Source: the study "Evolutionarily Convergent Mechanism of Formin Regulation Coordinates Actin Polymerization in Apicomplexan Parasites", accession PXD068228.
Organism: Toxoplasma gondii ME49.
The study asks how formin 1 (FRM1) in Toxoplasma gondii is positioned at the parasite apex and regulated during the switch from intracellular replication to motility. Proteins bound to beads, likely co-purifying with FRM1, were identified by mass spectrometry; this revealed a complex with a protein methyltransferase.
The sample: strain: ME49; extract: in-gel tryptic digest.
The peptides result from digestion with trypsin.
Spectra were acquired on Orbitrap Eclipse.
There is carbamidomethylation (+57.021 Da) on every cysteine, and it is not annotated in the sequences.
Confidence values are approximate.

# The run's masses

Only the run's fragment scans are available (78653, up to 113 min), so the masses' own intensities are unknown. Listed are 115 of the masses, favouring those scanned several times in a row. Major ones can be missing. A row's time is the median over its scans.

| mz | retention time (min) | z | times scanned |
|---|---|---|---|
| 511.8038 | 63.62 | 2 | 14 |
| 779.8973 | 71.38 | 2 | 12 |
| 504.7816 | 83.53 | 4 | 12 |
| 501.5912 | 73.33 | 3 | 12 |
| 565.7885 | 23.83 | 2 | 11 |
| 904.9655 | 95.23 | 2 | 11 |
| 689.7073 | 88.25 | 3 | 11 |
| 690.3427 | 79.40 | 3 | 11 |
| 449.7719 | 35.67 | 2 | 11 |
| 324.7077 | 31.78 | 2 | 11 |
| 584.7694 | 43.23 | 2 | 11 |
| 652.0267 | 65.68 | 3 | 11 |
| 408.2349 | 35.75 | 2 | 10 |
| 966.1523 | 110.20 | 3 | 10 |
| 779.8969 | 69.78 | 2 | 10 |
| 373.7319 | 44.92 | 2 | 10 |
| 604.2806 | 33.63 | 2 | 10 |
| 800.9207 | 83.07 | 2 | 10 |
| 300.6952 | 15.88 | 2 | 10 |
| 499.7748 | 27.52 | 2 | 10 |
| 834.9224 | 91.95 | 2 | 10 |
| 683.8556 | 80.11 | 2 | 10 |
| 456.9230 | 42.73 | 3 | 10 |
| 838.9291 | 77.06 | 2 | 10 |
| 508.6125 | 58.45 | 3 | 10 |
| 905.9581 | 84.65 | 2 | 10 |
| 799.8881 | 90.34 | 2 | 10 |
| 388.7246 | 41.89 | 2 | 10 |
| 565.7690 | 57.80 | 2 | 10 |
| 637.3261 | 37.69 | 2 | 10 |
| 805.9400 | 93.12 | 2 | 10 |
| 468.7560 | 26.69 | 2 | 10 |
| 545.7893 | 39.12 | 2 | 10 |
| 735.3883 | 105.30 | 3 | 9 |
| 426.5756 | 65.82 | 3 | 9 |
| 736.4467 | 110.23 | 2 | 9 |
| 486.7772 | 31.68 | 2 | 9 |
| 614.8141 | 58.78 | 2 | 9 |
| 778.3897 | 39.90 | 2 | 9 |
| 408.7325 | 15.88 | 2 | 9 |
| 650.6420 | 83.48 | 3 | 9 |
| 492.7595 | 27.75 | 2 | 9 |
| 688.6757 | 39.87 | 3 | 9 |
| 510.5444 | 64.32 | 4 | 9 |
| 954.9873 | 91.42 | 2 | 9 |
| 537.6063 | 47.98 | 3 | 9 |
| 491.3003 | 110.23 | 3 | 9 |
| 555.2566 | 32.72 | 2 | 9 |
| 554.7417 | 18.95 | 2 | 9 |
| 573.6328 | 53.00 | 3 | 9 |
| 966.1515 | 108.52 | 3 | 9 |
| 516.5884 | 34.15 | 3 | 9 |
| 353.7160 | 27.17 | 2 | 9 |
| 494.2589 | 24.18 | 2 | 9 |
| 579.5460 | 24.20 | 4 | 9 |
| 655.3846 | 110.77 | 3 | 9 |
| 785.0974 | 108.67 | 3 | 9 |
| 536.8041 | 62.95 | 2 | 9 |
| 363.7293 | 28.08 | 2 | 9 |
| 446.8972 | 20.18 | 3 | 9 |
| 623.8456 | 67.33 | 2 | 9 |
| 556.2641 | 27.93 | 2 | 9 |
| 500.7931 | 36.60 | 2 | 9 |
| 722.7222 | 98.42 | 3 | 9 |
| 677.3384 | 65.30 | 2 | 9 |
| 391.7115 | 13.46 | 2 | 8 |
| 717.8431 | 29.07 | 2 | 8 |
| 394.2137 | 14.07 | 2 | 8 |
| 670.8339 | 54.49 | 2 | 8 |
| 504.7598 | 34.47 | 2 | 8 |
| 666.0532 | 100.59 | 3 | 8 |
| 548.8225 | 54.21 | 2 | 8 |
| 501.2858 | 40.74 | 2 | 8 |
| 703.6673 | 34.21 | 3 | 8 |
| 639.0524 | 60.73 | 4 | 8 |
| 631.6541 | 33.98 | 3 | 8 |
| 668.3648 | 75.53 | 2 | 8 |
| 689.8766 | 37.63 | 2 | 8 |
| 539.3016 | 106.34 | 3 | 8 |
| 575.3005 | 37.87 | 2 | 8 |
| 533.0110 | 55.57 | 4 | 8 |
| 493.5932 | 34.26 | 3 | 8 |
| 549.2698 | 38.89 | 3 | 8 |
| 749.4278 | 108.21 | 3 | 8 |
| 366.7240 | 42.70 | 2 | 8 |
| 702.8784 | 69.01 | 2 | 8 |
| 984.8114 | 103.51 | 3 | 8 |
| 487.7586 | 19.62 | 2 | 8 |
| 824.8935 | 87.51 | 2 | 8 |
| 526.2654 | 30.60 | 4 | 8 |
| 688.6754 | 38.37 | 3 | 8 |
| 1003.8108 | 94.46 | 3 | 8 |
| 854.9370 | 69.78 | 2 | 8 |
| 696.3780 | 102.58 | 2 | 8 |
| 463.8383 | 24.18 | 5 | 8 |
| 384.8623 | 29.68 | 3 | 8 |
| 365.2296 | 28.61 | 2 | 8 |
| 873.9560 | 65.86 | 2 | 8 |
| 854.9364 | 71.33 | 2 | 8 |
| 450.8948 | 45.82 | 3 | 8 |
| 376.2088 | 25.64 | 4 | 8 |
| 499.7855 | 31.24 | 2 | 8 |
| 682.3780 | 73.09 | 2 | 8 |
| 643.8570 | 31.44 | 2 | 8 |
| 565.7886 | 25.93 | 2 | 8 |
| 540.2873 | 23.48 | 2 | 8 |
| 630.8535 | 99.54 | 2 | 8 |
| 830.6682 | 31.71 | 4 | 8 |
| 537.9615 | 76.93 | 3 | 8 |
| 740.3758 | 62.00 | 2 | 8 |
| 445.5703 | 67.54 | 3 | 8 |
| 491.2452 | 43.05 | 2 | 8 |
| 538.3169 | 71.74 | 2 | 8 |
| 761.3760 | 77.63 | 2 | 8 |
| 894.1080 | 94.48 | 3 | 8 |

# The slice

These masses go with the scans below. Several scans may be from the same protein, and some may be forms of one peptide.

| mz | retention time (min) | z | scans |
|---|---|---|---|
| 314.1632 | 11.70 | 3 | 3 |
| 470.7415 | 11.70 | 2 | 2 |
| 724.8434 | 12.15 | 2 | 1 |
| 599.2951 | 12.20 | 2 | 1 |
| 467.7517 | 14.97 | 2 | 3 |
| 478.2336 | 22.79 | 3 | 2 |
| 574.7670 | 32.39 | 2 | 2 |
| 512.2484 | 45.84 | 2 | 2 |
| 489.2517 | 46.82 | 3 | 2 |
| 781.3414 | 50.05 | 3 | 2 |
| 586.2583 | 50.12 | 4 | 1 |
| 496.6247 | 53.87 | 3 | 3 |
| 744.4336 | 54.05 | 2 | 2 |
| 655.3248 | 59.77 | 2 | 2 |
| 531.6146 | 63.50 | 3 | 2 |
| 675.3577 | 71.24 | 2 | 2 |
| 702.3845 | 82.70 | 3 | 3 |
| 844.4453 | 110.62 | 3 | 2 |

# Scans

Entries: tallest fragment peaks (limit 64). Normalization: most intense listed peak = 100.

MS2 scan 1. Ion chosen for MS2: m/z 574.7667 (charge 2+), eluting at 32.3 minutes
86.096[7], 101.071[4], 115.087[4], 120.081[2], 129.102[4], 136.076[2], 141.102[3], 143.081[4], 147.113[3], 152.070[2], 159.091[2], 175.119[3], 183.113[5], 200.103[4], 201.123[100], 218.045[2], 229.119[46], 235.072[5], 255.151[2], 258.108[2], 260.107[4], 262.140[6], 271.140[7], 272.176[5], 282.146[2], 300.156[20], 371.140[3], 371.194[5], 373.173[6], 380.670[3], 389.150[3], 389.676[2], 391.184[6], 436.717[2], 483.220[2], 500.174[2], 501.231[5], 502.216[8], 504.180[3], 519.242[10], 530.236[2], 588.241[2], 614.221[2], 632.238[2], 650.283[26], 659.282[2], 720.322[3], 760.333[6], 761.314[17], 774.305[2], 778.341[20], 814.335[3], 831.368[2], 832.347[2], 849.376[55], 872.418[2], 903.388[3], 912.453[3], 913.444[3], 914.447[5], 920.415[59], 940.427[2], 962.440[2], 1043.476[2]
Peaks accounted for: {"147.113": "y1 +K", "262.140": "y2 +D", "391.184": "y3 +E", "519.242": "y4 +Q", "650.283": "y5 +M", "778.341": "y6 +Q", "389.676": "y6²⁺", "849.376": "y7 +A", "920.415": "y8 +A", "229.119": "b2 +DL", "300.156": "b3 +A", "371.194": "b4 +A", "129.102": "y1-H2O", "373.173": "y3-H2O", "501.231": "y4-H2O", "502.216": "y4-NH3", "760.333": "y6-H2O", "761.314": "y6-NH3", "380.670": "y6-H2O²⁺", "831.368": "y7-H2O", "832.347": "y7-NH3", "903.388": "y8-NH3", "282.146": "b3-H2O", "201.123": "a2", "115.087": "int. AA-CO", "143.081": "int. AA", "200.103": "int. AQ", "258.108": "int. QE", "260.107": "int. QM", "271.140": "int. AAQ", "371.140": "int. MQE-H2O", "389.150": "int. MQE", "504.180": "int. MQED", "86.096": "imm L/I", "101.071": "imm Q"}
Best match: DLAAQMQEDK [near certain, 99%]

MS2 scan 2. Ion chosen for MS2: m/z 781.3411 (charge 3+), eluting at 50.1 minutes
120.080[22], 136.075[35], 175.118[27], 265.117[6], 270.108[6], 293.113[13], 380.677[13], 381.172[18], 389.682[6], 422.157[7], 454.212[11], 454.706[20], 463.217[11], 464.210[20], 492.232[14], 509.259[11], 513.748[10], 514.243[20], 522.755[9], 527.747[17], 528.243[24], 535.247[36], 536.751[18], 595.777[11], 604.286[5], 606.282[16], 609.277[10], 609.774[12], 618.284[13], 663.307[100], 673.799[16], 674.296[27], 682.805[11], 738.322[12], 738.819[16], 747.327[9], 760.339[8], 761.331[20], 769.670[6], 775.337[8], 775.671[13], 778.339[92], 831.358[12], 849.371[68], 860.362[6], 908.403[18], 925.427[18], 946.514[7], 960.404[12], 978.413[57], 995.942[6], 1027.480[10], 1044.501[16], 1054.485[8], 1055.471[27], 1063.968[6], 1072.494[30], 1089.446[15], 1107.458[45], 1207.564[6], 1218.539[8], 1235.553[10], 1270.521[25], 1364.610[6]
Peaks accounted for: {"175.118": "y1 +R", "464.210": "y4 +SSD", "535.247": "y5 +A", "606.282": "y6 +A", "663.307": "y7 +G", "778.339": "y8 +D", "849.371": "y9 +A", "978.413": "y10 +E", "1107.458": "y11 +E", "1270.521": "y12 +Y", "1063.968": "y19²⁺", "509.259": "b4", "389.682": "b7²⁺ +PGD", "925.427": "b8 +F", "463.217": "b8²⁺", "1072.494": "b9 +F", "536.751": "b9²⁺", "1235.553": "b10 +Y", "618.284": "b10²⁺", "1364.610": "b11 +E", "682.805": "b11²⁺", "747.327": "b12²⁺ +E", "831.358": "y9-H2O", "960.404": "y10-H2O", "1089.446": "y11-H2O", "492.232": "b4-NH3", "761.331": "b7-NH3", "380.677": "b7-H2O²⁺", "381.172": "b7-NH3²⁺", "908.403": "b8-NH3", "454.212": "b8-H2O²⁺", "454.706": "b8-NH3²⁺", "1054.485": "b9-H2O", "1055.471": "b9-NH3", "527.747": "b9-H2O²⁺", "528.243": "b9-NH3²⁺", "1218.539": "b10-NH3", "609.277": "b10-H2O²⁺", "609.774": "b10-NH3²⁺", "673.799": "b11-H2O²⁺", "674.296": "b11-NH3²⁺", "738.322": "b12-H2O²⁺", "738.819": "b12-NH3²⁺", "860.362": "b15-NH3²⁺", "1044.501": "a9", "1207.564": "a10", "775.337": "p-H2O³⁺", "775.671": "p-NH3³⁺", "265.117": "int. YE-CO", "270.108": "int. PGD", "293.113": "int. YE", "422.157": "int. YEE", "120.080": "imm F", "136.075": "imm Y"}
Best match: QSHRPGDFFYEEADGAASSDR [near certain, 99%]

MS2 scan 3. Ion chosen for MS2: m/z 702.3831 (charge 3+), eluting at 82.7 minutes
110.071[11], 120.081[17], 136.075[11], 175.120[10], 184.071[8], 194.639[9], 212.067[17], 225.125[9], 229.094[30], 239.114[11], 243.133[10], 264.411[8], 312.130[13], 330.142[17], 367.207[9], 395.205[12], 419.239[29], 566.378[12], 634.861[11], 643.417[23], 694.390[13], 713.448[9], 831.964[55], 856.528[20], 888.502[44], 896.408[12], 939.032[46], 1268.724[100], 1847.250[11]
Peaks accounted for: {"175.120": "y1 +R", "643.417": "y5", "856.528": "y7 +NV", "1268.724": "y11", "634.861": "y11²⁺", "831.964": "y15²⁺", "888.502": "y16²⁺ +L", "939.032": "y17²⁺ +T", "229.094": "b2 +NN", "330.142": "b3 +T", "694.390": "y12-H2O²⁺", "212.067": "b2-NH3", "312.130": "b3-H2O", "225.125": "int. EL-H2O", "239.114": "int. TH", "243.133": "int. EL", "395.205": "int. GVTH", "110.071": "imm H"}
Best match: NNTLGVTHPDTVNVELLLR [very likely, 90%]

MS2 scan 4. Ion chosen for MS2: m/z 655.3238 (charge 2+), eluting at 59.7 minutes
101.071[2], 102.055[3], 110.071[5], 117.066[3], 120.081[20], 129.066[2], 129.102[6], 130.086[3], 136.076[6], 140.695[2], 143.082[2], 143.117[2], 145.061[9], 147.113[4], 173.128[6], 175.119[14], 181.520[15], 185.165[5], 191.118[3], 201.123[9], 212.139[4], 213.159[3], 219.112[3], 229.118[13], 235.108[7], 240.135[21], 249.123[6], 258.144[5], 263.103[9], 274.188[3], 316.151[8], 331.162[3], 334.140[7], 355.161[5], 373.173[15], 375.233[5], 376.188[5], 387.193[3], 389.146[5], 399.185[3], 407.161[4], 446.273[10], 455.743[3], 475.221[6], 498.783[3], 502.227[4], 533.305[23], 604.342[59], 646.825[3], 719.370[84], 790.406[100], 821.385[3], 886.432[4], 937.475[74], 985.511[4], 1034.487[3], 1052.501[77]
Peaks accounted for: {"175.119": "y1 +R", "274.188": "y2 +V", "375.233": "y3 +T", "446.273": "y4 +A", "533.305": "y5 +S", "604.342": "y6 +A", "719.370": "y7 +D", "790.406": "y8 +A", "937.475": "y9 +F", "1052.501": "y10 +D", "145.061": "b2 +GS", "258.144": "b3 +L", "373.173": "b4 +D", "387.193": "y8-NH3²⁺", "1034.487": "y10-H2O", "240.135": "b3-H2O", "355.161": "b4-H2O", "502.227": "b5-H2O", "117.066": "a2", "173.128": "int. SL-CO", "191.118": "int. FA-CO", "201.123": "int. SL", "219.112": "int. FA", "229.118": "int. LD", "235.108": "int. DF-CO", "263.103": "int. DF", "316.151": "int. SLD", "331.162": "int. ASAT", "334.140": "int. DFA", "376.188": "int. LDF", "120.081": "imm F"}
Best match: GSLDFADASATVR [near certain, 99%]

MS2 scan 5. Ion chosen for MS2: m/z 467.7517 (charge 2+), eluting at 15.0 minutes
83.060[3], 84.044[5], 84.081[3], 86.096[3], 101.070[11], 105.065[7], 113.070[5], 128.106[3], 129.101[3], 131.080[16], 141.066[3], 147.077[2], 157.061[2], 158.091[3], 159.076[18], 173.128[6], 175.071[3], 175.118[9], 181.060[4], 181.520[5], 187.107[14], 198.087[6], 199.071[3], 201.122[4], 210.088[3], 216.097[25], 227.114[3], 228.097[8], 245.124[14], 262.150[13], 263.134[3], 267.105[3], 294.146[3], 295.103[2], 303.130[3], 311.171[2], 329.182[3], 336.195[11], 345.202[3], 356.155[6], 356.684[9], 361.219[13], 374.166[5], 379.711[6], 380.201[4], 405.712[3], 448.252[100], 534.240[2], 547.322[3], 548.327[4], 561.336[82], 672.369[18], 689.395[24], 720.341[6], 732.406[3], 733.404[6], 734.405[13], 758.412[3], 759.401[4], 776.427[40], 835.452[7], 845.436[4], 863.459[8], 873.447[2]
Peaks accounted for: {"175.118": "y1 +R", "262.150": "y2 +S", "361.219": "y3 +V", "448.252": "y4 +S", "561.336": "y5 +I", "689.395": "y6 +Q", "345.202": "y6²⁺", "776.427": "y7 +S", "863.459": "y8 +S", "159.076": "b2 +AS", "374.166": "b4 +SQ", "158.091": "y1-NH3", "245.124": "y2-NH3", "672.369": "y6-NH3", "336.195": "y6-H2O²⁺", "758.412": "y7-H2O", "759.401": "y7-NH3", "379.711": "y7-H2O²⁺", "380.201": "y7-NH3²⁺", "141.066": "b2-H2O", "228.097": "b3-H2O", "356.155": "b4-H2O", "131.080": "a2", "147.077": "int. SS-CO", "157.061": "int. SS-H2O", "173.128": "int. IS-CO", "175.071": "int. SS", "187.107": "int. SV", "198.087": "int. SQ-H2O", "201.122": "int. IS", "216.097": "int. SQ", "303.130": "int. SSQ", "311.171": "int. SQI-H2O", "329.182": "int. SQI", "84.044": "imm Q-NH3", "86.096": "imm L/I", "101.070": "imm Q"}
Best match: ASSQISVSR [near certain, 99%]

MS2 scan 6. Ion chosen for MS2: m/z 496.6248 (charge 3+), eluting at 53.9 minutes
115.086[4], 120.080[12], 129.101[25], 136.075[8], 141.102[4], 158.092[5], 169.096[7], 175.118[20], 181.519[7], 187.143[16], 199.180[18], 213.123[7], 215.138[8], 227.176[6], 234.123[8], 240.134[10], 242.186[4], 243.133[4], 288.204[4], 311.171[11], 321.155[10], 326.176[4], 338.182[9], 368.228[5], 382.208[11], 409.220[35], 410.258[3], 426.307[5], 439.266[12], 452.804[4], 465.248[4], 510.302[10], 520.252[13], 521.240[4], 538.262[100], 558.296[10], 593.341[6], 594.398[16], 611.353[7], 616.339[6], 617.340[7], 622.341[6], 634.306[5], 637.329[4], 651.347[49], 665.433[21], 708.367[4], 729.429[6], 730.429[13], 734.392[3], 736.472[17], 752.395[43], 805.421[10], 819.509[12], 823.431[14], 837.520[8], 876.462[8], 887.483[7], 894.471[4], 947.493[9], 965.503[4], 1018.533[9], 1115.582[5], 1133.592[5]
Peaks accounted for: {"175.118": "y1 +R", "338.182": "y2 +Y", "409.220": "y3 +A", "538.262": "y4 +E", "651.347": "y5 +L", "326.176": "y5²⁺", "752.395": "y6 +T", "823.431": "y7 +A", "894.471": "y8 +A", "965.503": "y9 +A", "1133.592": "y11 +PA", "227.176": "b2 +LL", "594.398": "b6", "665.433": "b7 +A", "736.472": "b8 +A", "837.520": "b9 +T", "158.092": "y1-NH3", "321.155": "y2-NH3", "520.252": "y4-H2O", "521.240": "y4-NH3", "805.421": "y7-H2O", "876.462": "y8-H2O", "947.493": "y9-H2O", "1018.533": "y10-H2O", "1115.582": "y11-H2O", "558.296": "y11-H2O²⁺", "622.341": "y12-H2O²⁺", "819.509": "b9-H2O", "410.258": "b9-H2O²⁺", "199.180": "a2", "141.102": "int. PA-CO", "169.096": "int. PA", "187.143": "int. TL-CO", "215.138": "int. TL", "240.134": "int. PAA", "242.186": "int. LK", "243.133": "int. LE", "311.171": "int. PAAA", "368.228": "int. KPAA", "382.208": "int. PAAAA", "136.075": "imm Y"}
Best match: LLKPAAAATLEAYR [near certain, 99%]

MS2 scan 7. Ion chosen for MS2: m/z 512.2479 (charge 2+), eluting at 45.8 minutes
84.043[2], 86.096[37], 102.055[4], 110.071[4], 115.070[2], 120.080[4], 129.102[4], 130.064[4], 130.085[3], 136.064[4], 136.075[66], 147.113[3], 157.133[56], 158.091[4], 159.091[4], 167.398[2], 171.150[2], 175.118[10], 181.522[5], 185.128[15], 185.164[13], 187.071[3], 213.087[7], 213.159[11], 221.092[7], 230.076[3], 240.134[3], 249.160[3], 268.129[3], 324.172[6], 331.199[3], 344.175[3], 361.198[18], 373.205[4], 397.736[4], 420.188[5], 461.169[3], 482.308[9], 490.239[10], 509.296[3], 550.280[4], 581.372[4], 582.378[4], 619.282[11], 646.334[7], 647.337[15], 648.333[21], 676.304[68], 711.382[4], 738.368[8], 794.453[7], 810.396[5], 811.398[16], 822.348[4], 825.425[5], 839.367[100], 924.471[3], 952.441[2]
Peaks accounted for: {"175.118": "y1 +R", "361.198": "y2 +W", "490.239": "y3 +E", "619.282": "y4 +E", "676.304": "y5 +G", "839.367": "y6 +Y", "420.188": "y6²⁺", "185.128": "b2 +AL", "158.091": "y1-NH3", "344.175": "y2-NH3", "822.348": "y6-NH3", "157.133": "a2", "187.071": "int. GE", "221.092": "int. YG", "84.043": "imm E-H2O", "86.096": "imm L/I", "102.055": "imm E", "136.075": "imm Y", "159.091": "imm W"}
Best match: ALYGEEWR [near certain, 99%]

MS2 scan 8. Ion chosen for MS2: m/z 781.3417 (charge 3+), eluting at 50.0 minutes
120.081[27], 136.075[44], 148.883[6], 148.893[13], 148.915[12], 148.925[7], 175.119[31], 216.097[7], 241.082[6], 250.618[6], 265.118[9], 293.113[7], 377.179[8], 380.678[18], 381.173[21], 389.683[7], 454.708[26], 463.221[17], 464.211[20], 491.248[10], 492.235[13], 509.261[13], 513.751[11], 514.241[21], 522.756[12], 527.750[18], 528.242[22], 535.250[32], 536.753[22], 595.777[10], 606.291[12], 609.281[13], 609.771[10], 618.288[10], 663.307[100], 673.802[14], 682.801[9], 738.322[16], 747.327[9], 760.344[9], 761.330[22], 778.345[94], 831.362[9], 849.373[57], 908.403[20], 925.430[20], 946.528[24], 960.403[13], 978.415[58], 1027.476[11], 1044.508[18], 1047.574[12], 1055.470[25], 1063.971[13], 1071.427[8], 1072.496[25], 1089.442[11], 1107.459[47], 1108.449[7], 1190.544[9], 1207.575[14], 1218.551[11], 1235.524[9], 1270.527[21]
The same precursor as scan 2 and at about the same time. Recurring here: that scan's y5, y6, y7, y9, y10, y11, y12 and y19²⁺.
Peaks accounted for: {"175.119": "y1 +R", "377.179": "y3 +SD", "464.211": "y4 +S", "535.250": "y5 +A", "606.291": "y6 +A", "663.307": "y7 +G", "849.373": "y9 +AD", "978.415": "y10 +E", "1107.459": "y11 +E", "1270.527": "y12 +Y", "1063.971": "y19²⁺", "216.097": "b2 +QS", "509.261": "b4 +HR", "389.683": "b7²⁺ +PGD", "925.430": "b8 +F", "463.221": "b8²⁺", "1072.496": "b9 +F", "536.753": "b9²⁺", "618.288": "b10²⁺ +Y", "682.801": "b11²⁺ +E", "747.327": "b12²⁺ +E", "831.362": "y9-H2O", "960.403": "y10-H2O", "1089.442": "y11-H2O", "491.248": "b4-H2O", "492.235": "b4-NH3", "760.344": "b7-H2O", "761.330": "b7-NH3", "380.678": "b7-H2O²⁺", "381.173": "b7-NH3²⁺", "908.403": "b8-NH3", "454.708": "b8-NH3²⁺", "1055.470": "b9-NH3", "527.750": "b9-H2O²⁺", "528.242": "b9-NH3²⁺", "1218.551": "b10-NH3", "609.281": "b10-H2O²⁺", "609.771": "b10-NH3²⁺", "673.802": "b11-H2O²⁺", "738.322": "b12-H2O²⁺", "1044.508": "a9", "265.118": "int. YE-CO", "293.113": "int. YE", "120.081": "imm F", "136.075": "imm Y"}
Best match: QSHRPGDFFYEEADGAASSDR [near certain, 99%]

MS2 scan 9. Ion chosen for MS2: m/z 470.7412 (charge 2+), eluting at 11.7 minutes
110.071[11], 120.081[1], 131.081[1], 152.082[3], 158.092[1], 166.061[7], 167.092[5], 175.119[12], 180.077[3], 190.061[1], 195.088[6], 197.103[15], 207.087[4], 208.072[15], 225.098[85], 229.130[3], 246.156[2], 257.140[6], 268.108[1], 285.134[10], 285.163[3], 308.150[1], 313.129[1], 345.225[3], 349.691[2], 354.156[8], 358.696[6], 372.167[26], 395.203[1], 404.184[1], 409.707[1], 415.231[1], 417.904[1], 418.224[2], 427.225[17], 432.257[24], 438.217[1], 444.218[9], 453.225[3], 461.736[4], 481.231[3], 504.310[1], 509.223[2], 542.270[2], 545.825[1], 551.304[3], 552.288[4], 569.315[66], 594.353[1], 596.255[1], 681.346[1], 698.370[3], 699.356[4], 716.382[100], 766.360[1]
Peaks accounted for: {"175.119": "y1 +R", "246.156": "y2 +A", "345.225": "y3 +V", "432.257": "y4 +S", "569.315": "y5 +H", "285.163": "y5²⁺", "716.382": "y6 +F", "358.696": "y6²⁺", "427.225": "y7²⁺ +H", "225.098": "b2 +SH", "372.167": "b3 +F", "509.223": "b4 +H", "596.255": "b5 +S", "766.360": "b7 +VA", "158.092": "y1-NH3", "229.130": "y2-NH3", "415.231": "y4-NH3", "551.304": "y5-H2O", "552.288": "y5-NH3", "698.370": "y6-H2O", "699.356": "y6-NH3", "349.691": "y6-H2O²⁺", "418.224": "y7-H2O²⁺", "207.087": "b2-H2O", "354.156": "b3-H2O", "197.103": "a2", "481.231": "a4", "461.736": "p-H2O²⁺", "257.140": "int. HF-CO", "285.134": "int. HF", "395.203": "int. HSVA", "110.071": "imm H", "120.081": "imm F"}
Best match: SHFHSVAR [near certain, 99%]

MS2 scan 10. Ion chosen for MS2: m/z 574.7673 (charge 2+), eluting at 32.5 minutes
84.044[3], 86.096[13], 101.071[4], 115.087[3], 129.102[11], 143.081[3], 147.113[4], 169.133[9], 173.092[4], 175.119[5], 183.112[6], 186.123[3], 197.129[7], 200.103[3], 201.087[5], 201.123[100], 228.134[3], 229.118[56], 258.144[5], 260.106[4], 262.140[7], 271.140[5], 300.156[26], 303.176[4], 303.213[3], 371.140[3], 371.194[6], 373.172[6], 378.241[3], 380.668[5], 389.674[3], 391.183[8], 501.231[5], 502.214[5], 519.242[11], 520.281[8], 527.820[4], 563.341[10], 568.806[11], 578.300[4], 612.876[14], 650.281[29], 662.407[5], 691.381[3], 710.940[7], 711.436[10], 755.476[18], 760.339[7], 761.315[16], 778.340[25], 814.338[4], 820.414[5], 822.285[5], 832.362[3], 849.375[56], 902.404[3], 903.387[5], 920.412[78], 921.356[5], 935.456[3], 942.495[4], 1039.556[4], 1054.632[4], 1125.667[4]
Same precursor as scan 1 and at about the same time. Recurring here: scan 1's y2, y3, y4, y5, y6, y6²⁺, y7 and y8.
Peaks accounted for: {"147.113": "y1 +K", "262.140": "y2 +D", "391.183": "y3 +E", "519.242": "y4 +Q", "650.281": "y5 +M", "778.340": "y6 +Q", "389.674": "y6²⁺", "849.375": "y7 +A", "920.412": "y8 +A", "229.118": "b2 +DL", "300.156": "b3 +A", "371.194": "b4 +A", "129.102": "y1-H2O", "373.172": "y3-H2O", "501.231": "y4-H2O", "502.214": "y4-NH3", "761.315": "y6-NH3", "380.668": "y6-H2O²⁺", "902.404": "y8-H2O", "903.387": "y8-NH3", "201.123": "a2", "115.087": "int. AA-CO", "143.081": "int. AA", "200.103": "int. AQ", "260.106": "int. QM", "271.140": "int. AAQ", "84.044": "imm E-H2O", "86.096": "imm L/I", "101.071": "imm Q"}
Best match: DLAAQMQEDK [near certain, 99%]

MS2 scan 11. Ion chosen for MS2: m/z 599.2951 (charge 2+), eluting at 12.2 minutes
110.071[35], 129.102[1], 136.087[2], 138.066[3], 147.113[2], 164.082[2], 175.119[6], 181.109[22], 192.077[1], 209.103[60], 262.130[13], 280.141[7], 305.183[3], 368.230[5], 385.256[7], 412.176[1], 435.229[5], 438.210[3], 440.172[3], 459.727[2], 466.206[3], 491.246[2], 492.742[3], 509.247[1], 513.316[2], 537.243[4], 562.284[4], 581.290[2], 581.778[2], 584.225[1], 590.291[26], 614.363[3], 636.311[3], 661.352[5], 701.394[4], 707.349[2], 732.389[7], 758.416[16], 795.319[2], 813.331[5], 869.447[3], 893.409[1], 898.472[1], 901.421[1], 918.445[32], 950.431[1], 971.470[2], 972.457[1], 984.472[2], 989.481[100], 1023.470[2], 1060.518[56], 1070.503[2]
Peaks accounted for: {"175.119": "y1 +R", "385.256": "y3 +PL", "513.316": "y4 +Q", "614.363": "y5 +T", "701.394": "y6 +S", "758.416": "y7 +G", "918.445": "y8 +C", "459.727": "y8²⁺", "989.481": "y9 +A", "1060.518": "y10 +A", "209.103": "b2 +HA", "280.141": "b3 +A", "440.172": "b4 +C", "584.225": "b6 +GS", "813.331": "b8 +TQ", "1023.470": "b10 +PL", "368.230": "y3-NH3", "901.421": "y8-NH3", "971.470": "y9-H2O", "972.457": "y9-NH3", "262.130": "b3-H2O", "795.319": "b8-H2O", "181.109": "a2", "412.176": "a4", "590.291": "p-H2O²⁺", "110.071": "imm H"}
Best match: HAACGSTQPLR [near certain, 99%]

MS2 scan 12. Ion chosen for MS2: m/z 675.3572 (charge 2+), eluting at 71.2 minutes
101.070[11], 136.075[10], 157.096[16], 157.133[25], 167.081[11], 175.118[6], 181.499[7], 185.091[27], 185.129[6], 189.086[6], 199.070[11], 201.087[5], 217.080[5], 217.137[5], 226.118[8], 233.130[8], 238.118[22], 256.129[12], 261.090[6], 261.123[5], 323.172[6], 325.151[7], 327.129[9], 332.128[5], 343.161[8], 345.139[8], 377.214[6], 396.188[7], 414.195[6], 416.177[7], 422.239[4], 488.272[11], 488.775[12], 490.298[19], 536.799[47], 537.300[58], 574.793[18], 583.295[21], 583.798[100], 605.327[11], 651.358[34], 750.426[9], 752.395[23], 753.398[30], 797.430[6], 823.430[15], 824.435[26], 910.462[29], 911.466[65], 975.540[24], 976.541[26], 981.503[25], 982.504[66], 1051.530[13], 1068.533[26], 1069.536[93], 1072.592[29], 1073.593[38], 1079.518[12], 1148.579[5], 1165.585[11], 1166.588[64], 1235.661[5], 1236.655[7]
Peaks accounted for: {"175.118": "y1 +R", "377.214": "y3 +TT", "490.298": "y4 +L", "605.327": "y5 +D", "752.395": "y6 +F", "823.430": "y7 +A", "910.462": "y8 +S", "981.503": "y9 +A", "1068.533": "y10 +S", "1165.585": "y11 +P", "583.295": "y11²⁺", "185.129": "b2 +AL", "422.239": "b5-H2O", "157.133": "a2"}
Best match: ALPSASAFDLTTR [near certain, 99%]

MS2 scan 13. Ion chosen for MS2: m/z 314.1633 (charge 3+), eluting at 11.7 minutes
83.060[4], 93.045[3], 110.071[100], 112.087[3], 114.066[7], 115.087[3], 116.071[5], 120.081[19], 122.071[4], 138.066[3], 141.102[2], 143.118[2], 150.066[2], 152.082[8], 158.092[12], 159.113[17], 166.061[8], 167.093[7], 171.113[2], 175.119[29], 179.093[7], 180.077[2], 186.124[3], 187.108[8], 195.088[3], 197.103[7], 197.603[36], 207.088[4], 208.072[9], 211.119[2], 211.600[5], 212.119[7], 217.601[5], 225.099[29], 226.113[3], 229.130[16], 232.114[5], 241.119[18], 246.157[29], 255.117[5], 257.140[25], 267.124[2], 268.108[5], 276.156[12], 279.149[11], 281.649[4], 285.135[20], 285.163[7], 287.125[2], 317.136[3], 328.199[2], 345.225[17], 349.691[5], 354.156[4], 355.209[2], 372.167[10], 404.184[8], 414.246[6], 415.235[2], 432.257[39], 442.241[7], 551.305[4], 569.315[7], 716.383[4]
Same neutral mass as scan 9, at another charge and at about the same time. Shared peaks include scan 9's b3, y1, y2, y3, y4, y5, y5²⁺ and y6.
Peaks accounted for: {"175.119": "y1 +R", "246.157": "y2 +A", "345.225": "y3 +V", "432.257": "y4 +S", "569.315": "y5 +H", "285.163": "y5²⁺", "716.383": "y6 +F", "225.099": "b2 +SH", "372.167": "b3 +F", "255.117": "b4²⁺ +H", "158.092": "y1-NH3", "229.130": "y2-NH3", "328.199": "y3-NH3", "414.246": "y4-H2O", "415.235": "y4-NH3", "551.305": "y5-H2O", "276.156": "y5-H2O²⁺", "349.691": "y6-H2O²⁺", "207.088": "b2-H2O", "354.156": "b3-H2O", "197.103": "a2", "143.118": "int. VA-CO", "159.113": "int. SV-CO", "171.113": "int. VA", "187.108": "int. SV", "257.140": "int. HF-CO", "285.135": "int. HF", "110.071": "imm H", "112.087": "imm R-NH3", "120.081": "imm F"}
Best match: SHFHSVAR [near certain, 99%]

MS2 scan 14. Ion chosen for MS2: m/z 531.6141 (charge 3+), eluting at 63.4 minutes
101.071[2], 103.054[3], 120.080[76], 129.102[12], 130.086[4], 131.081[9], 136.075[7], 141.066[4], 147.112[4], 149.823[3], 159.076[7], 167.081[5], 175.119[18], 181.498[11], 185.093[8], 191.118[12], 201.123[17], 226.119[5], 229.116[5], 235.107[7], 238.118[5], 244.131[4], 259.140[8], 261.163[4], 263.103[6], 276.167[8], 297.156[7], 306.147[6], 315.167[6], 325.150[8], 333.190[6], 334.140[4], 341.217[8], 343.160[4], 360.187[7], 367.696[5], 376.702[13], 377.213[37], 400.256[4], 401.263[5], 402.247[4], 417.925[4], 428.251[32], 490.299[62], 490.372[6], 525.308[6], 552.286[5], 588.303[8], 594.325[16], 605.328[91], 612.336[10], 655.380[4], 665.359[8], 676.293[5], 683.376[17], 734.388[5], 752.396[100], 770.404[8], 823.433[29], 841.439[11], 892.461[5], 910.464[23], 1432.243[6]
Compared with scan 12, this peptide measures about 243.12 Da heavier. Recurring here: scan 12's y1, y3, y4, y5, y6, y7 and y8. Shifted by that mass: that scan's b2 to 428.251 (b4 here).
Peaks accounted for: {"175.119": "y1 +R", "276.167": "y2 +T", "377.213": "y3 +T", "490.299": "y4 +L", "605.328": "y5 +D", "752.396": "y6 +F", "376.702": "y6²⁺", "823.433": "y7 +A", "910.464": "y8 +S", "244.131": "b2 +DK", "315.167": "b3 +A", "428.251": "b4 +L", "525.308": "b5 +P", "612.336": "b6 +S", "683.376": "b7 +A", "770.404": "b8 +S", "841.439": "b9 +A", "259.140": "y2-NH3", "360.187": "y3-NH3", "588.303": "y5-NH3", "734.388": "y6-H2O", "367.696": "y6-H2O²⁺", "892.461": "y8-H2O", "226.119": "b2-H2O", "297.156": "b3-H2O", "594.325": "b6-H2O", "665.359": "b7-H2O", "333.190": "b7-H2O²⁺", "400.256": "a4", "655.380": "a7", "131.081": "int. SA-CO", "141.066": "int. SA-H2O", "159.076": "int. SA", "167.081": "int. PS-H2O", "185.093": "int. PS", "201.123": "int. DL-CO", "229.116": "int. DL", "235.107": "int. FD-CO", "263.103": "int. FD", "306.147": "int. SAF", "334.140": "int. AFD", "343.160": "int. PSAS", "120.080": "imm F"}
Best match: DKALPSASAFDLTTR [near certain, 99%]

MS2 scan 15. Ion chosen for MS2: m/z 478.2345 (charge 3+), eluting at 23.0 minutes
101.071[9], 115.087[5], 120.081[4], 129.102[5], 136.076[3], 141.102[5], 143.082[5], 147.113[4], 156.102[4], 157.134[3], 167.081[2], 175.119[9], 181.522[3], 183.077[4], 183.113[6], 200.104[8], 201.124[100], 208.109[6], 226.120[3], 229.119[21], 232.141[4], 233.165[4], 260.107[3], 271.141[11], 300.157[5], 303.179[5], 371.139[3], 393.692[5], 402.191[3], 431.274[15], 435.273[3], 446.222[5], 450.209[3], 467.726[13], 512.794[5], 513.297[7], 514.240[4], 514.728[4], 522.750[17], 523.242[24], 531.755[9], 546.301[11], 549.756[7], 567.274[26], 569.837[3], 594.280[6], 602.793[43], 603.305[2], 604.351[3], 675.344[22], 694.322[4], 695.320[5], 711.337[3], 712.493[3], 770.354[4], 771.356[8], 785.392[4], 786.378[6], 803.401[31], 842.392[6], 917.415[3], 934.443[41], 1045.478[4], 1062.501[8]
Relative to scan 10, this peptide measures about 284.16 Da heavier. Recurring here: that scan's b2 and b3. Moved by the same mass: that scan's y1 to 431.274 (y3 here), y2 to 546.301 (y4 here), y3 to 675.344 (y5 here), y4 to 803.401 (y6 here), y5 to 934.443 (y7 here).
Peaks accounted for: {"175.119": "y1 +R", "303.179": "y2 +Q", "431.274": "y3 +K", "546.301": "y4 +D", "675.344": "y5 +E", "803.401": "y6 +Q", "934.443": "y7 +M", "467.726": "y7²⁺", "1062.501": "y8 +Q", "531.755": "y8²⁺", "567.274": "y9²⁺ +A", "602.793": "y10²⁺ +A", "229.119": "b2 +DL", "300.157": "b3 +A", "785.392": "y6-H2O", "786.378": "y6-NH3", "393.692": "y6-NH3²⁺", "917.415": "y7-NH3", "1045.478": "y8-NH3", "522.750": "y8-H2O²⁺", "523.242": "y8-NH3²⁺", "594.280": "y10-NH3²⁺", "201.124": "a2", "115.087": "int. AA-CO", "143.082": "int. AA", "200.104": "int. AQ", "260.107": "int. QM", "271.141": "int. AAQ", "101.071": "imm Q"}
Best match: DLAAQMQEDKQR [near certain, 99%]

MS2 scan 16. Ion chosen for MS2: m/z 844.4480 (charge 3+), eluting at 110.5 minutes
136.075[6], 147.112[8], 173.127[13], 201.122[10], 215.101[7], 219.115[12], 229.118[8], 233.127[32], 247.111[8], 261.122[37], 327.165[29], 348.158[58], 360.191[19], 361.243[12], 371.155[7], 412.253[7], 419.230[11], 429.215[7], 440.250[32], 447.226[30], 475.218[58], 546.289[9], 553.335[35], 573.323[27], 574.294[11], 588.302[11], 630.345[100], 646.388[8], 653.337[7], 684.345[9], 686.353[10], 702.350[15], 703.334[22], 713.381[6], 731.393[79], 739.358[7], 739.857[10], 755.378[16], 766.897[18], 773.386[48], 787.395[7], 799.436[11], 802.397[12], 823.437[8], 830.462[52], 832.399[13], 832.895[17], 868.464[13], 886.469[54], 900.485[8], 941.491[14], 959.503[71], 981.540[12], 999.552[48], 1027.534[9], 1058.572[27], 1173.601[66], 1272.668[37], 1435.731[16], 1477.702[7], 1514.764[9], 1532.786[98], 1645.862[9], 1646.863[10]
Peaks accounted for: {"147.112": "y1 +K", "361.243": "y3 +TL", "573.323": "y5 +PD", "630.345": "y6 +G", "731.393": "y7 +T", "830.462": "y8 +V", "959.503": "y9 +E", "1058.572": "y10 +V", "1173.601": "y11 +D", "1272.668": "y12 +V", "1435.731": "y13 +Y", "1532.786": "y14 +P", "766.897": "y14²⁺", "1645.862": "y15 +L", "823.437": "y15²⁺", "201.122": "b2 +SL", "348.158": "b3 +M[+15.9949]", "447.226": "b4 +V", "702.350": "b7 +PSA", "773.386": "b8 +A", "886.469": "b9 +I", "999.552": "b10 +L", "713.381": "y7-H2O", "941.491": "y9-H2O", "1514.764": "y14-H2O", "429.215": "b4-H2O", "755.378": "b8-H2O", "868.464": "b9-H2O", "981.540": "b10-H2O", "173.127": "a2", "419.230": "a4", "215.101": "int. VD", "219.115": "int. M[+15.9949]V-CO", "229.118": "int. VE", "233.127": "int. PY-CO", "247.111": "int. M[+15.9949]V", "261.122": "int. PY", "327.165": "int. PSAA", "360.191": "int. PYV", "371.155": "int. TGPD", "440.250": "int. PSAAI", "475.218": "int. PYVD", "553.335": "int. PSAAIL", "703.334": "int. PYVDVE", "136.075": "imm Y", "1646.863": "y15 M+1"}
Best match: SLM[+15.9949]VPSAAILPYVDVEVTGPDTLK [near certain, 99%]

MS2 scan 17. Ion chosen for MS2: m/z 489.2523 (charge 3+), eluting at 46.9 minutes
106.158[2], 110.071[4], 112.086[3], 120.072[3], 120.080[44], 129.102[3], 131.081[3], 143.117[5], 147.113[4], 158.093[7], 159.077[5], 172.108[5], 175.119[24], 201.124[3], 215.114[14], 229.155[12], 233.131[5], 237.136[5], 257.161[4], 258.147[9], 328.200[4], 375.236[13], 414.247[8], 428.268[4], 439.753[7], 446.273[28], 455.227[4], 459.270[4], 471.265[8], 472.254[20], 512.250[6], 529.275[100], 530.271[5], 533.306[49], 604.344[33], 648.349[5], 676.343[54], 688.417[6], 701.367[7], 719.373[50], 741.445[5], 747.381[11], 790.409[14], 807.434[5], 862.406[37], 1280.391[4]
Relative to scan 4, this peptide measures about 156.10 Da heavier. Recurring here: that scan's y1, y3, y4, y5, y6, y7 and y8. Moved by the same mass: that scan's b3 to 414.247 (b4 here), b4 to 529.275 (b5 here).
Peaks accounted for: {"175.119": "y1 +R", "375.236": "y3 +TV", "446.273": "y4 +A", "533.306": "y5 +S", "604.344": "y6 +A", "719.373": "y7 +D", "790.409": "y8 +A", "414.247": "b4", "529.275": "b5 +D", "676.343": "b6 +F", "747.381": "b7 +A", "862.406": "b8 +D", "158.093": "y1-NH3", "257.161": "y2-NH3", "701.367": "y7-H2O", "512.250": "b5-NH3", "648.349": "a6", "131.081": "int. AS-CO", "159.077": "int. AS", "201.124": "int. SL", "258.147": "int. GSL", "112.086": "imm R-NH3", "120.080": "imm F"}
Best match: RGSLDFADASATVR [near certain, 99%]

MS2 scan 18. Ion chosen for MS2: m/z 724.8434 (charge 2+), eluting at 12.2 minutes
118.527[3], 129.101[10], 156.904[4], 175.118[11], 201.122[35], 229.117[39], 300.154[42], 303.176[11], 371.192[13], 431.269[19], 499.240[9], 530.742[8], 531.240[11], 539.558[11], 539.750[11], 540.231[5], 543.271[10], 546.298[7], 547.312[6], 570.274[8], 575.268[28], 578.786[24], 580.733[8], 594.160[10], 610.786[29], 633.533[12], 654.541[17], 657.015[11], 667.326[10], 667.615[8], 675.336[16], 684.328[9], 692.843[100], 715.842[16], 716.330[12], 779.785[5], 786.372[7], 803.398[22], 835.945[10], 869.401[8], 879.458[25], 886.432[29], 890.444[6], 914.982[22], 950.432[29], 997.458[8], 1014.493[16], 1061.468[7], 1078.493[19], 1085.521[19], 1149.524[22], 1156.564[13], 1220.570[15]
Against scan 15, this peptide measures about 15.99 Da heavier. Recurring here: that scan's b2, b3, y1, y2, y3, y4, y5 and y6. Shifted by that mass, divided by the ion's charge: scan 15's y7 to 950.432, y8 to 1078.493, y8²⁺ to 539.750, y9²⁺ to 575.268, y10²⁺ to 610.786.
Peaks accounted for: {"175.118": "y1 +R", "303.176": "y2 +Q", "431.269": "y3 +K", "546.298": "y4 +D", "675.336": "y5 +E", "803.398": "y6 +Q", "950.432": "y7 +M[+15.9949]", "1078.493": "y8 +Q", "539.750": "y8²⁺", "1149.524": "y9 +A", "575.268": "y9²⁺", "1220.570": "y10 +A", "610.786": "y10²⁺", "667.326": "y11²⁺ +L", "229.117": "b2 +DL", "300.154": "b3 +A", "371.192": "b4 +A", "786.372": "y6-NH3", "886.432": "y7-CH4SO", "1014.493": "y8-CH4SO", "1061.468": "y8-NH3", "530.742": "y8-H2O²⁺", "531.240": "y8-NH3²⁺", "543.271": "y9-CH4SO²⁺", "1156.564": "y10-CH4SO", "578.786": "y10-CH4SO²⁺", "201.122": "a2", "692.843": "p-CH4SO²⁺", "715.842": "p-H2O²⁺", "716.330": "p-NH3²⁺"}
Best match: DLAAQM[+15.9949]QEDKQR [near certain, 99%]

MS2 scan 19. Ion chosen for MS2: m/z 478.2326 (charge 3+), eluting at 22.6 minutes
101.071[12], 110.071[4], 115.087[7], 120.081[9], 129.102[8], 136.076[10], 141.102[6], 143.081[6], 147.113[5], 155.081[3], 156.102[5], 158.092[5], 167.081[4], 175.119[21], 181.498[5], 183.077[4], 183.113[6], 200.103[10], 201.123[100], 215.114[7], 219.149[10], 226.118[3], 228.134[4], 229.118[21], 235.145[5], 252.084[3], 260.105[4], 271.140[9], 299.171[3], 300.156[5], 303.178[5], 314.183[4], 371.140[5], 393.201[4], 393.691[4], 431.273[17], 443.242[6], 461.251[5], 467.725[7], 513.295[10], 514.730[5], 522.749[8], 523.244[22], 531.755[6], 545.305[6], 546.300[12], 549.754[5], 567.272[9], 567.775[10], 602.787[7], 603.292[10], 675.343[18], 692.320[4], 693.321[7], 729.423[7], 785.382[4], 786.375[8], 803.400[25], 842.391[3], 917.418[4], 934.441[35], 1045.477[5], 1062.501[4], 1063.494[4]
The same precursor as scan 15 and at about the same time. Shared peaks include that scan's y5, y6, y7, y7²⁺, y8, y8²⁺, y9²⁺ and y10²⁺.
Peaks accounted for: {"175.119": "y1 +R", "303.178": "y2 +Q", "431.273": "y3 +K", "546.300": "y4 +D", "675.343": "y5 +E", "803.400": "y6 +Q", "934.441": "y7 +M", "467.725": "y7²⁺", "1062.501": "y8 +Q", "531.755": "y8²⁺", "567.272": "y9²⁺ +A", "602.787": "y10²⁺ +A", "229.118": "b2 +DL", "300.156": "b3 +A", "158.092": "y1-NH3", "786.375": "y6-NH3", "393.201": "y6-H2O²⁺", "393.691": "y6-NH3²⁺", "917.418": "y7-NH3", "1045.477": "y8-NH3", "522.749": "y8-H2O²⁺", "523.244": "y8-NH3²⁺", "201.123": "a2", "115.087": "int. AA-CO", "143.081": "int. AA", "200.103": "int. AQ", "260.105": "int. QM", "271.140": "int. AAQ", "101.071": "imm Q", "567.775": "y9²⁺ M+1", "603.292": "y10²⁺ M+1"}
Best match: DLAAQMQEDKQR [near certain, 99%]

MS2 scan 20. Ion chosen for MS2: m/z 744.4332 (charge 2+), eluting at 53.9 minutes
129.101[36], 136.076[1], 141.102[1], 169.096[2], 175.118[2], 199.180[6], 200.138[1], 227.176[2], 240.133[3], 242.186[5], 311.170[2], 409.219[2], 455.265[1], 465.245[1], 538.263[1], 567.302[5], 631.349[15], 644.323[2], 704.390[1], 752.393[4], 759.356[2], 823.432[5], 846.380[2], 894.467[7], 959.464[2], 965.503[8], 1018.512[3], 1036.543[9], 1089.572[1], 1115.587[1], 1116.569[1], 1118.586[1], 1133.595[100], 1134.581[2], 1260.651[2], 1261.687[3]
The same neutral mass as scan 6, in a different charge state and at about the same time. Recurring here: scan 6's y1, y3, y4, y6, y7, y8, y9 and y11.
Peaks accounted for: {"175.118": "y1 +R", "409.219": "y3 +AY", "538.263": "y4 +E", "752.393": "y6 +TL", "823.432": "y7 +A", "894.467": "y8 +A", "965.503": "y9 +A", "1036.543": "y10 +A", "1133.595": "y11 +P", "567.302": "y11²⁺", "1261.687": "y12 +K", "631.349": "y12²⁺", "227.176": "b2 +LL", "1115.587": "y11-H2O", "1116.569": "y11-NH3", "199.180": "a2", "141.102": "int. PA-CO", "169.096": "int. PA", "240.133": "int. PAA", "242.186": "int. LK", "311.170": "int. PAAA", "136.076": "imm Y"}
Best match: LLKPAAAATLEAYR [near certain, 99%]

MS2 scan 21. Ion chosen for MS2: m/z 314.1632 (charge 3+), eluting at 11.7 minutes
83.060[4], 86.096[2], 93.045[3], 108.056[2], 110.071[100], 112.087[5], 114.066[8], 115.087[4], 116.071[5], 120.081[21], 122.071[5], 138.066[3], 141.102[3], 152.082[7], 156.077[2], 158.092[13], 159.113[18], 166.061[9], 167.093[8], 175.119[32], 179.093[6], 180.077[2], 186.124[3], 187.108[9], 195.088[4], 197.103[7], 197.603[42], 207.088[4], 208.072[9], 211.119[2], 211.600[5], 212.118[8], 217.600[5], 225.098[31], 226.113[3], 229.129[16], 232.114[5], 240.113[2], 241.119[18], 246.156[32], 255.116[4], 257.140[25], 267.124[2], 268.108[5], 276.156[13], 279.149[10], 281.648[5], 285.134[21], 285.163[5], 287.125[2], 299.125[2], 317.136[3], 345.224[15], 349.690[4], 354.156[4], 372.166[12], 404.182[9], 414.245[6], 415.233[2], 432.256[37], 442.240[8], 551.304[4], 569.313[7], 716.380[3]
Same neutral mass as scan 9, at another charge and at about the same time. Shared peaks include that scan's b3, y1, y2, y3, y4, y5, y5²⁺ and y6.
Peaks accounted for: {"175.119": "y1 +R", "246.156": "y2 +A", "345.224": "y3 +V", "432.256": "y4 +S", "569.313": "y5 +H", "285.163": "y5²⁺", "716.380": "y6 +F", "225.098": "b2 +SH", "372.166": "b3 +F", "255.116": "b4²⁺ +H", "158.092": "y1-NH3", "229.129": "y2-NH3", "414.245": "y4-H2O", "415.233": "y4-NH3", "551.304": "y5-H2O", "276.156": "y5-H2O²⁺", "349.690": "y6-H2O²⁺", "207.088": "b2-H2O", "354.156": "b3-H2O", "197.103": "a2", "159.113": "int. SV-CO", "187.108": "int. SV", "257.140": "int. HF-CO", "285.134": "int. HF", "110.071": "imm H", "112.087": "imm R-NH3", "120.081": "imm F"}
Best match: SHFHSVAR [near certain, 99%]

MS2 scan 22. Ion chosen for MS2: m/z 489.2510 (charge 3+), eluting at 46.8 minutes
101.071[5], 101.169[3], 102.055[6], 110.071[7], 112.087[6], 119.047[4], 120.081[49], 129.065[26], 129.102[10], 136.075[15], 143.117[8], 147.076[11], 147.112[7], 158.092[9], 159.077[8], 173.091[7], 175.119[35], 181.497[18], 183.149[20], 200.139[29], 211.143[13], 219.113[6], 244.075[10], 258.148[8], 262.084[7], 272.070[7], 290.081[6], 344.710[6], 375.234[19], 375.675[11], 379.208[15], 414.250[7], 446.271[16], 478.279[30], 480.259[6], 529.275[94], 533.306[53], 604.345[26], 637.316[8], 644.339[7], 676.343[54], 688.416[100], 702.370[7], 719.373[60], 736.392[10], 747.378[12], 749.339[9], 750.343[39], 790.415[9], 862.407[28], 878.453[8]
The same precursor as scan 17 and at about the same time. The peaks in common include that scan's b8, y1, y3, y4, y5, y6, y7 and y8.
Peaks accounted for: {"175.119": "y1 +R", "375.234": "y3 +TV", "446.271": "y4 +A", "533.306": "y5 +S", "604.345": "y6 +A", "719.373": "y7 +D", "790.415": "y8 +A", "414.250": "b4", "529.275": "b5 +D", "676.343": "b6 +F", "747.378": "b7 +A", "862.407": "b8 +D", "158.092": "y1-NH3", "258.148": "y5-H2O²⁺", "637.316": "b13-H2O²⁺", "159.077": "int. AS", "173.091": "int. AT", "219.113": "int. FA", "112.087": "imm R-NH3", "120.081": "imm F"}
Best match: RGSLDFADASATVR [near certain, 99%]

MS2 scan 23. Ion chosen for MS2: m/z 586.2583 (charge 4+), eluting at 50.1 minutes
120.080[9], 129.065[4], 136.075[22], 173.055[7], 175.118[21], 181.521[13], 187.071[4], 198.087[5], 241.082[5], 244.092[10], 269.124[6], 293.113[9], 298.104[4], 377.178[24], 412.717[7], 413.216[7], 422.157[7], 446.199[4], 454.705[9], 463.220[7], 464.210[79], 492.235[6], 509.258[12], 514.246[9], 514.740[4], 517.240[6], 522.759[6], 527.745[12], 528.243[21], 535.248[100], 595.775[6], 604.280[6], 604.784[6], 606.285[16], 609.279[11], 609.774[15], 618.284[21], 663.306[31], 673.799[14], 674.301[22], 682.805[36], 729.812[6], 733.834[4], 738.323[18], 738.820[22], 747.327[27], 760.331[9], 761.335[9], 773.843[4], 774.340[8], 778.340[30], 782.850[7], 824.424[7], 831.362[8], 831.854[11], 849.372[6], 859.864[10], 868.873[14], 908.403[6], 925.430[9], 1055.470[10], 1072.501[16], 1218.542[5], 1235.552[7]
Same neutral mass as scan 8, at another charge and at about the same time. The peaks in common include scan 8's b12²⁺, y1, y3, y4, y5, y6, y7 and y9.
Peaks accounted for: {"175.118": "y1 +R", "377.178": "y3 +SD", "464.210": "y4 +S", "535.248": "y5 +A", "606.285": "y6 +A", "663.306": "y7 +G", "778.340": "y8 +D", "849.372": "y9 +A", "509.258": "b4", "925.430": "b8", "463.220": "b8²⁺", "1072.501": "b9 +F", "1235.552": "b10 +Y", "618.284": "b10²⁺", "682.805": "b11²⁺ +E", "747.327": "b12²⁺ +E", "782.850": "b13²⁺ +A", "868.873": "b15²⁺ +DG", "446.199": "y4-H2O", "517.240": "y5-H2O", "760.331": "y8-H2O", "831.362": "y9-H2O", "198.087": "b2-H2O", "492.235": "b4-NH3", "761.335": "b7-NH3", "908.403": "b8-NH3", "454.705": "b8-NH3²⁺", "1055.470": "b9-NH3", "527.745": "b9-H2O²⁺", "528.243": "b9-NH3²⁺", "1218.542": "b10-NH3", "609.279": "b10-H2O²⁺", "609.774": "b10-NH3²⁺", "673.799": "b11-H2O²⁺", "738.323": "b12-H2O²⁺", "738.820": "b12-NH3²⁺", "773.843": "b13-H2O²⁺", "774.340": "b13-NH3²⁺", "831.854": "b14-NH3²⁺", "859.864": "b15-H2O²⁺", "129.065": "int. GA", "173.055": "int. GD", "187.071": "int. AD", "244.092": "int. ADG", "293.113": "int. YE", "422.157": "int. YEE", "120.080": "imm F", "136.075": "imm Y", "674.301": "b11-H2O²⁺ M+1"}
Best match: QSHRPGDFFYEEADGAASSDR [near certain, 99%]

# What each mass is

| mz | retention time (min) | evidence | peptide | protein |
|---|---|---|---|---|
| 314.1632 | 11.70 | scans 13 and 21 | SHFHSVAR | Formin FRM1 (A0A7J6K581) |
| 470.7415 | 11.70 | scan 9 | SHFHSVAR | Formin FRM1 (A0A7J6K581) |
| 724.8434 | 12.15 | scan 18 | DLAAQM[+15.9949]QEDKQR | Formin FRM1 (A0A7J6K581) |
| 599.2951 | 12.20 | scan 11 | HAACGSTQPLR | Formin FRM1 (A0A7J6K581) |
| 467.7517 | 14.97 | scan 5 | ASSQISVSR | Formin FRM1 (A0A7J6K581) |
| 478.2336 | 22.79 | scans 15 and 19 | DLAAQMQEDKQR | Formin FRM1 (A0A7J6K581) |
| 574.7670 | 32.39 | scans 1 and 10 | DLAAQMQEDK | Formin FRM1 (A0A7J6K581) |
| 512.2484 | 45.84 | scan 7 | ALYGEEWR | Formin FRM1 (A0A7J6K581) |
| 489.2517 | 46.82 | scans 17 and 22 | RGSLDFADASATVR | Formin FRM1 (A0A7J6K581) |
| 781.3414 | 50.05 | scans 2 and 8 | QSHRPGDFFYEEADGAASSDR | Formin FRM1 (A0A7J6K581) |
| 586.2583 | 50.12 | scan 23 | QSHRPGDFFYEEADGAASSDR | Formin FRM1 (A0A7J6K581) |
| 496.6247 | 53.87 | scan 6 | LLKPAAAATLEAYR | Formin FRM1 (A0A7J6K581) |
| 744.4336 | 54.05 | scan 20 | LLKPAAAATLEAYR | Formin FRM1 (A0A7J6K581) |
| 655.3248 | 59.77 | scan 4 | GSLDFADASATVR | Formin FRM1 (A0A7J6K581) |
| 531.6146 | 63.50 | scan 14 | DKALPSASAFDLTTR | Formin FRM1 (A0A7J6K581) |
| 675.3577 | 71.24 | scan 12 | ALPSASAFDLTTR | Formin FRM1 (A0A7J6K581) |
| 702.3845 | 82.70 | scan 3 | NNTLGVTHPDTVNVELLLR | Formin FRM1 (A0A7J6K581) |
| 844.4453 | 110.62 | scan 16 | SLM[+15.9949]VPSAAILPYVDVEVTGPDTLK | Formin FRM1 (A0A7J6K581) |

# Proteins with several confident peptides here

- Scans 1, 2, 3, 4, 5, 6, 7, 8, 9, 10, 11, 12, 13, 14, 15, 16, 17, 18, 19, 20, 21, 22 and 23: 14 peptides of Formin FRM1 (TGRH88_033580, A0A7J6K581). These scans cover residues 941-959, 964-975, 980-1024, 1027-1054, 1057-1067, 1070-1077 and 1080-1111 of its 5011 residues.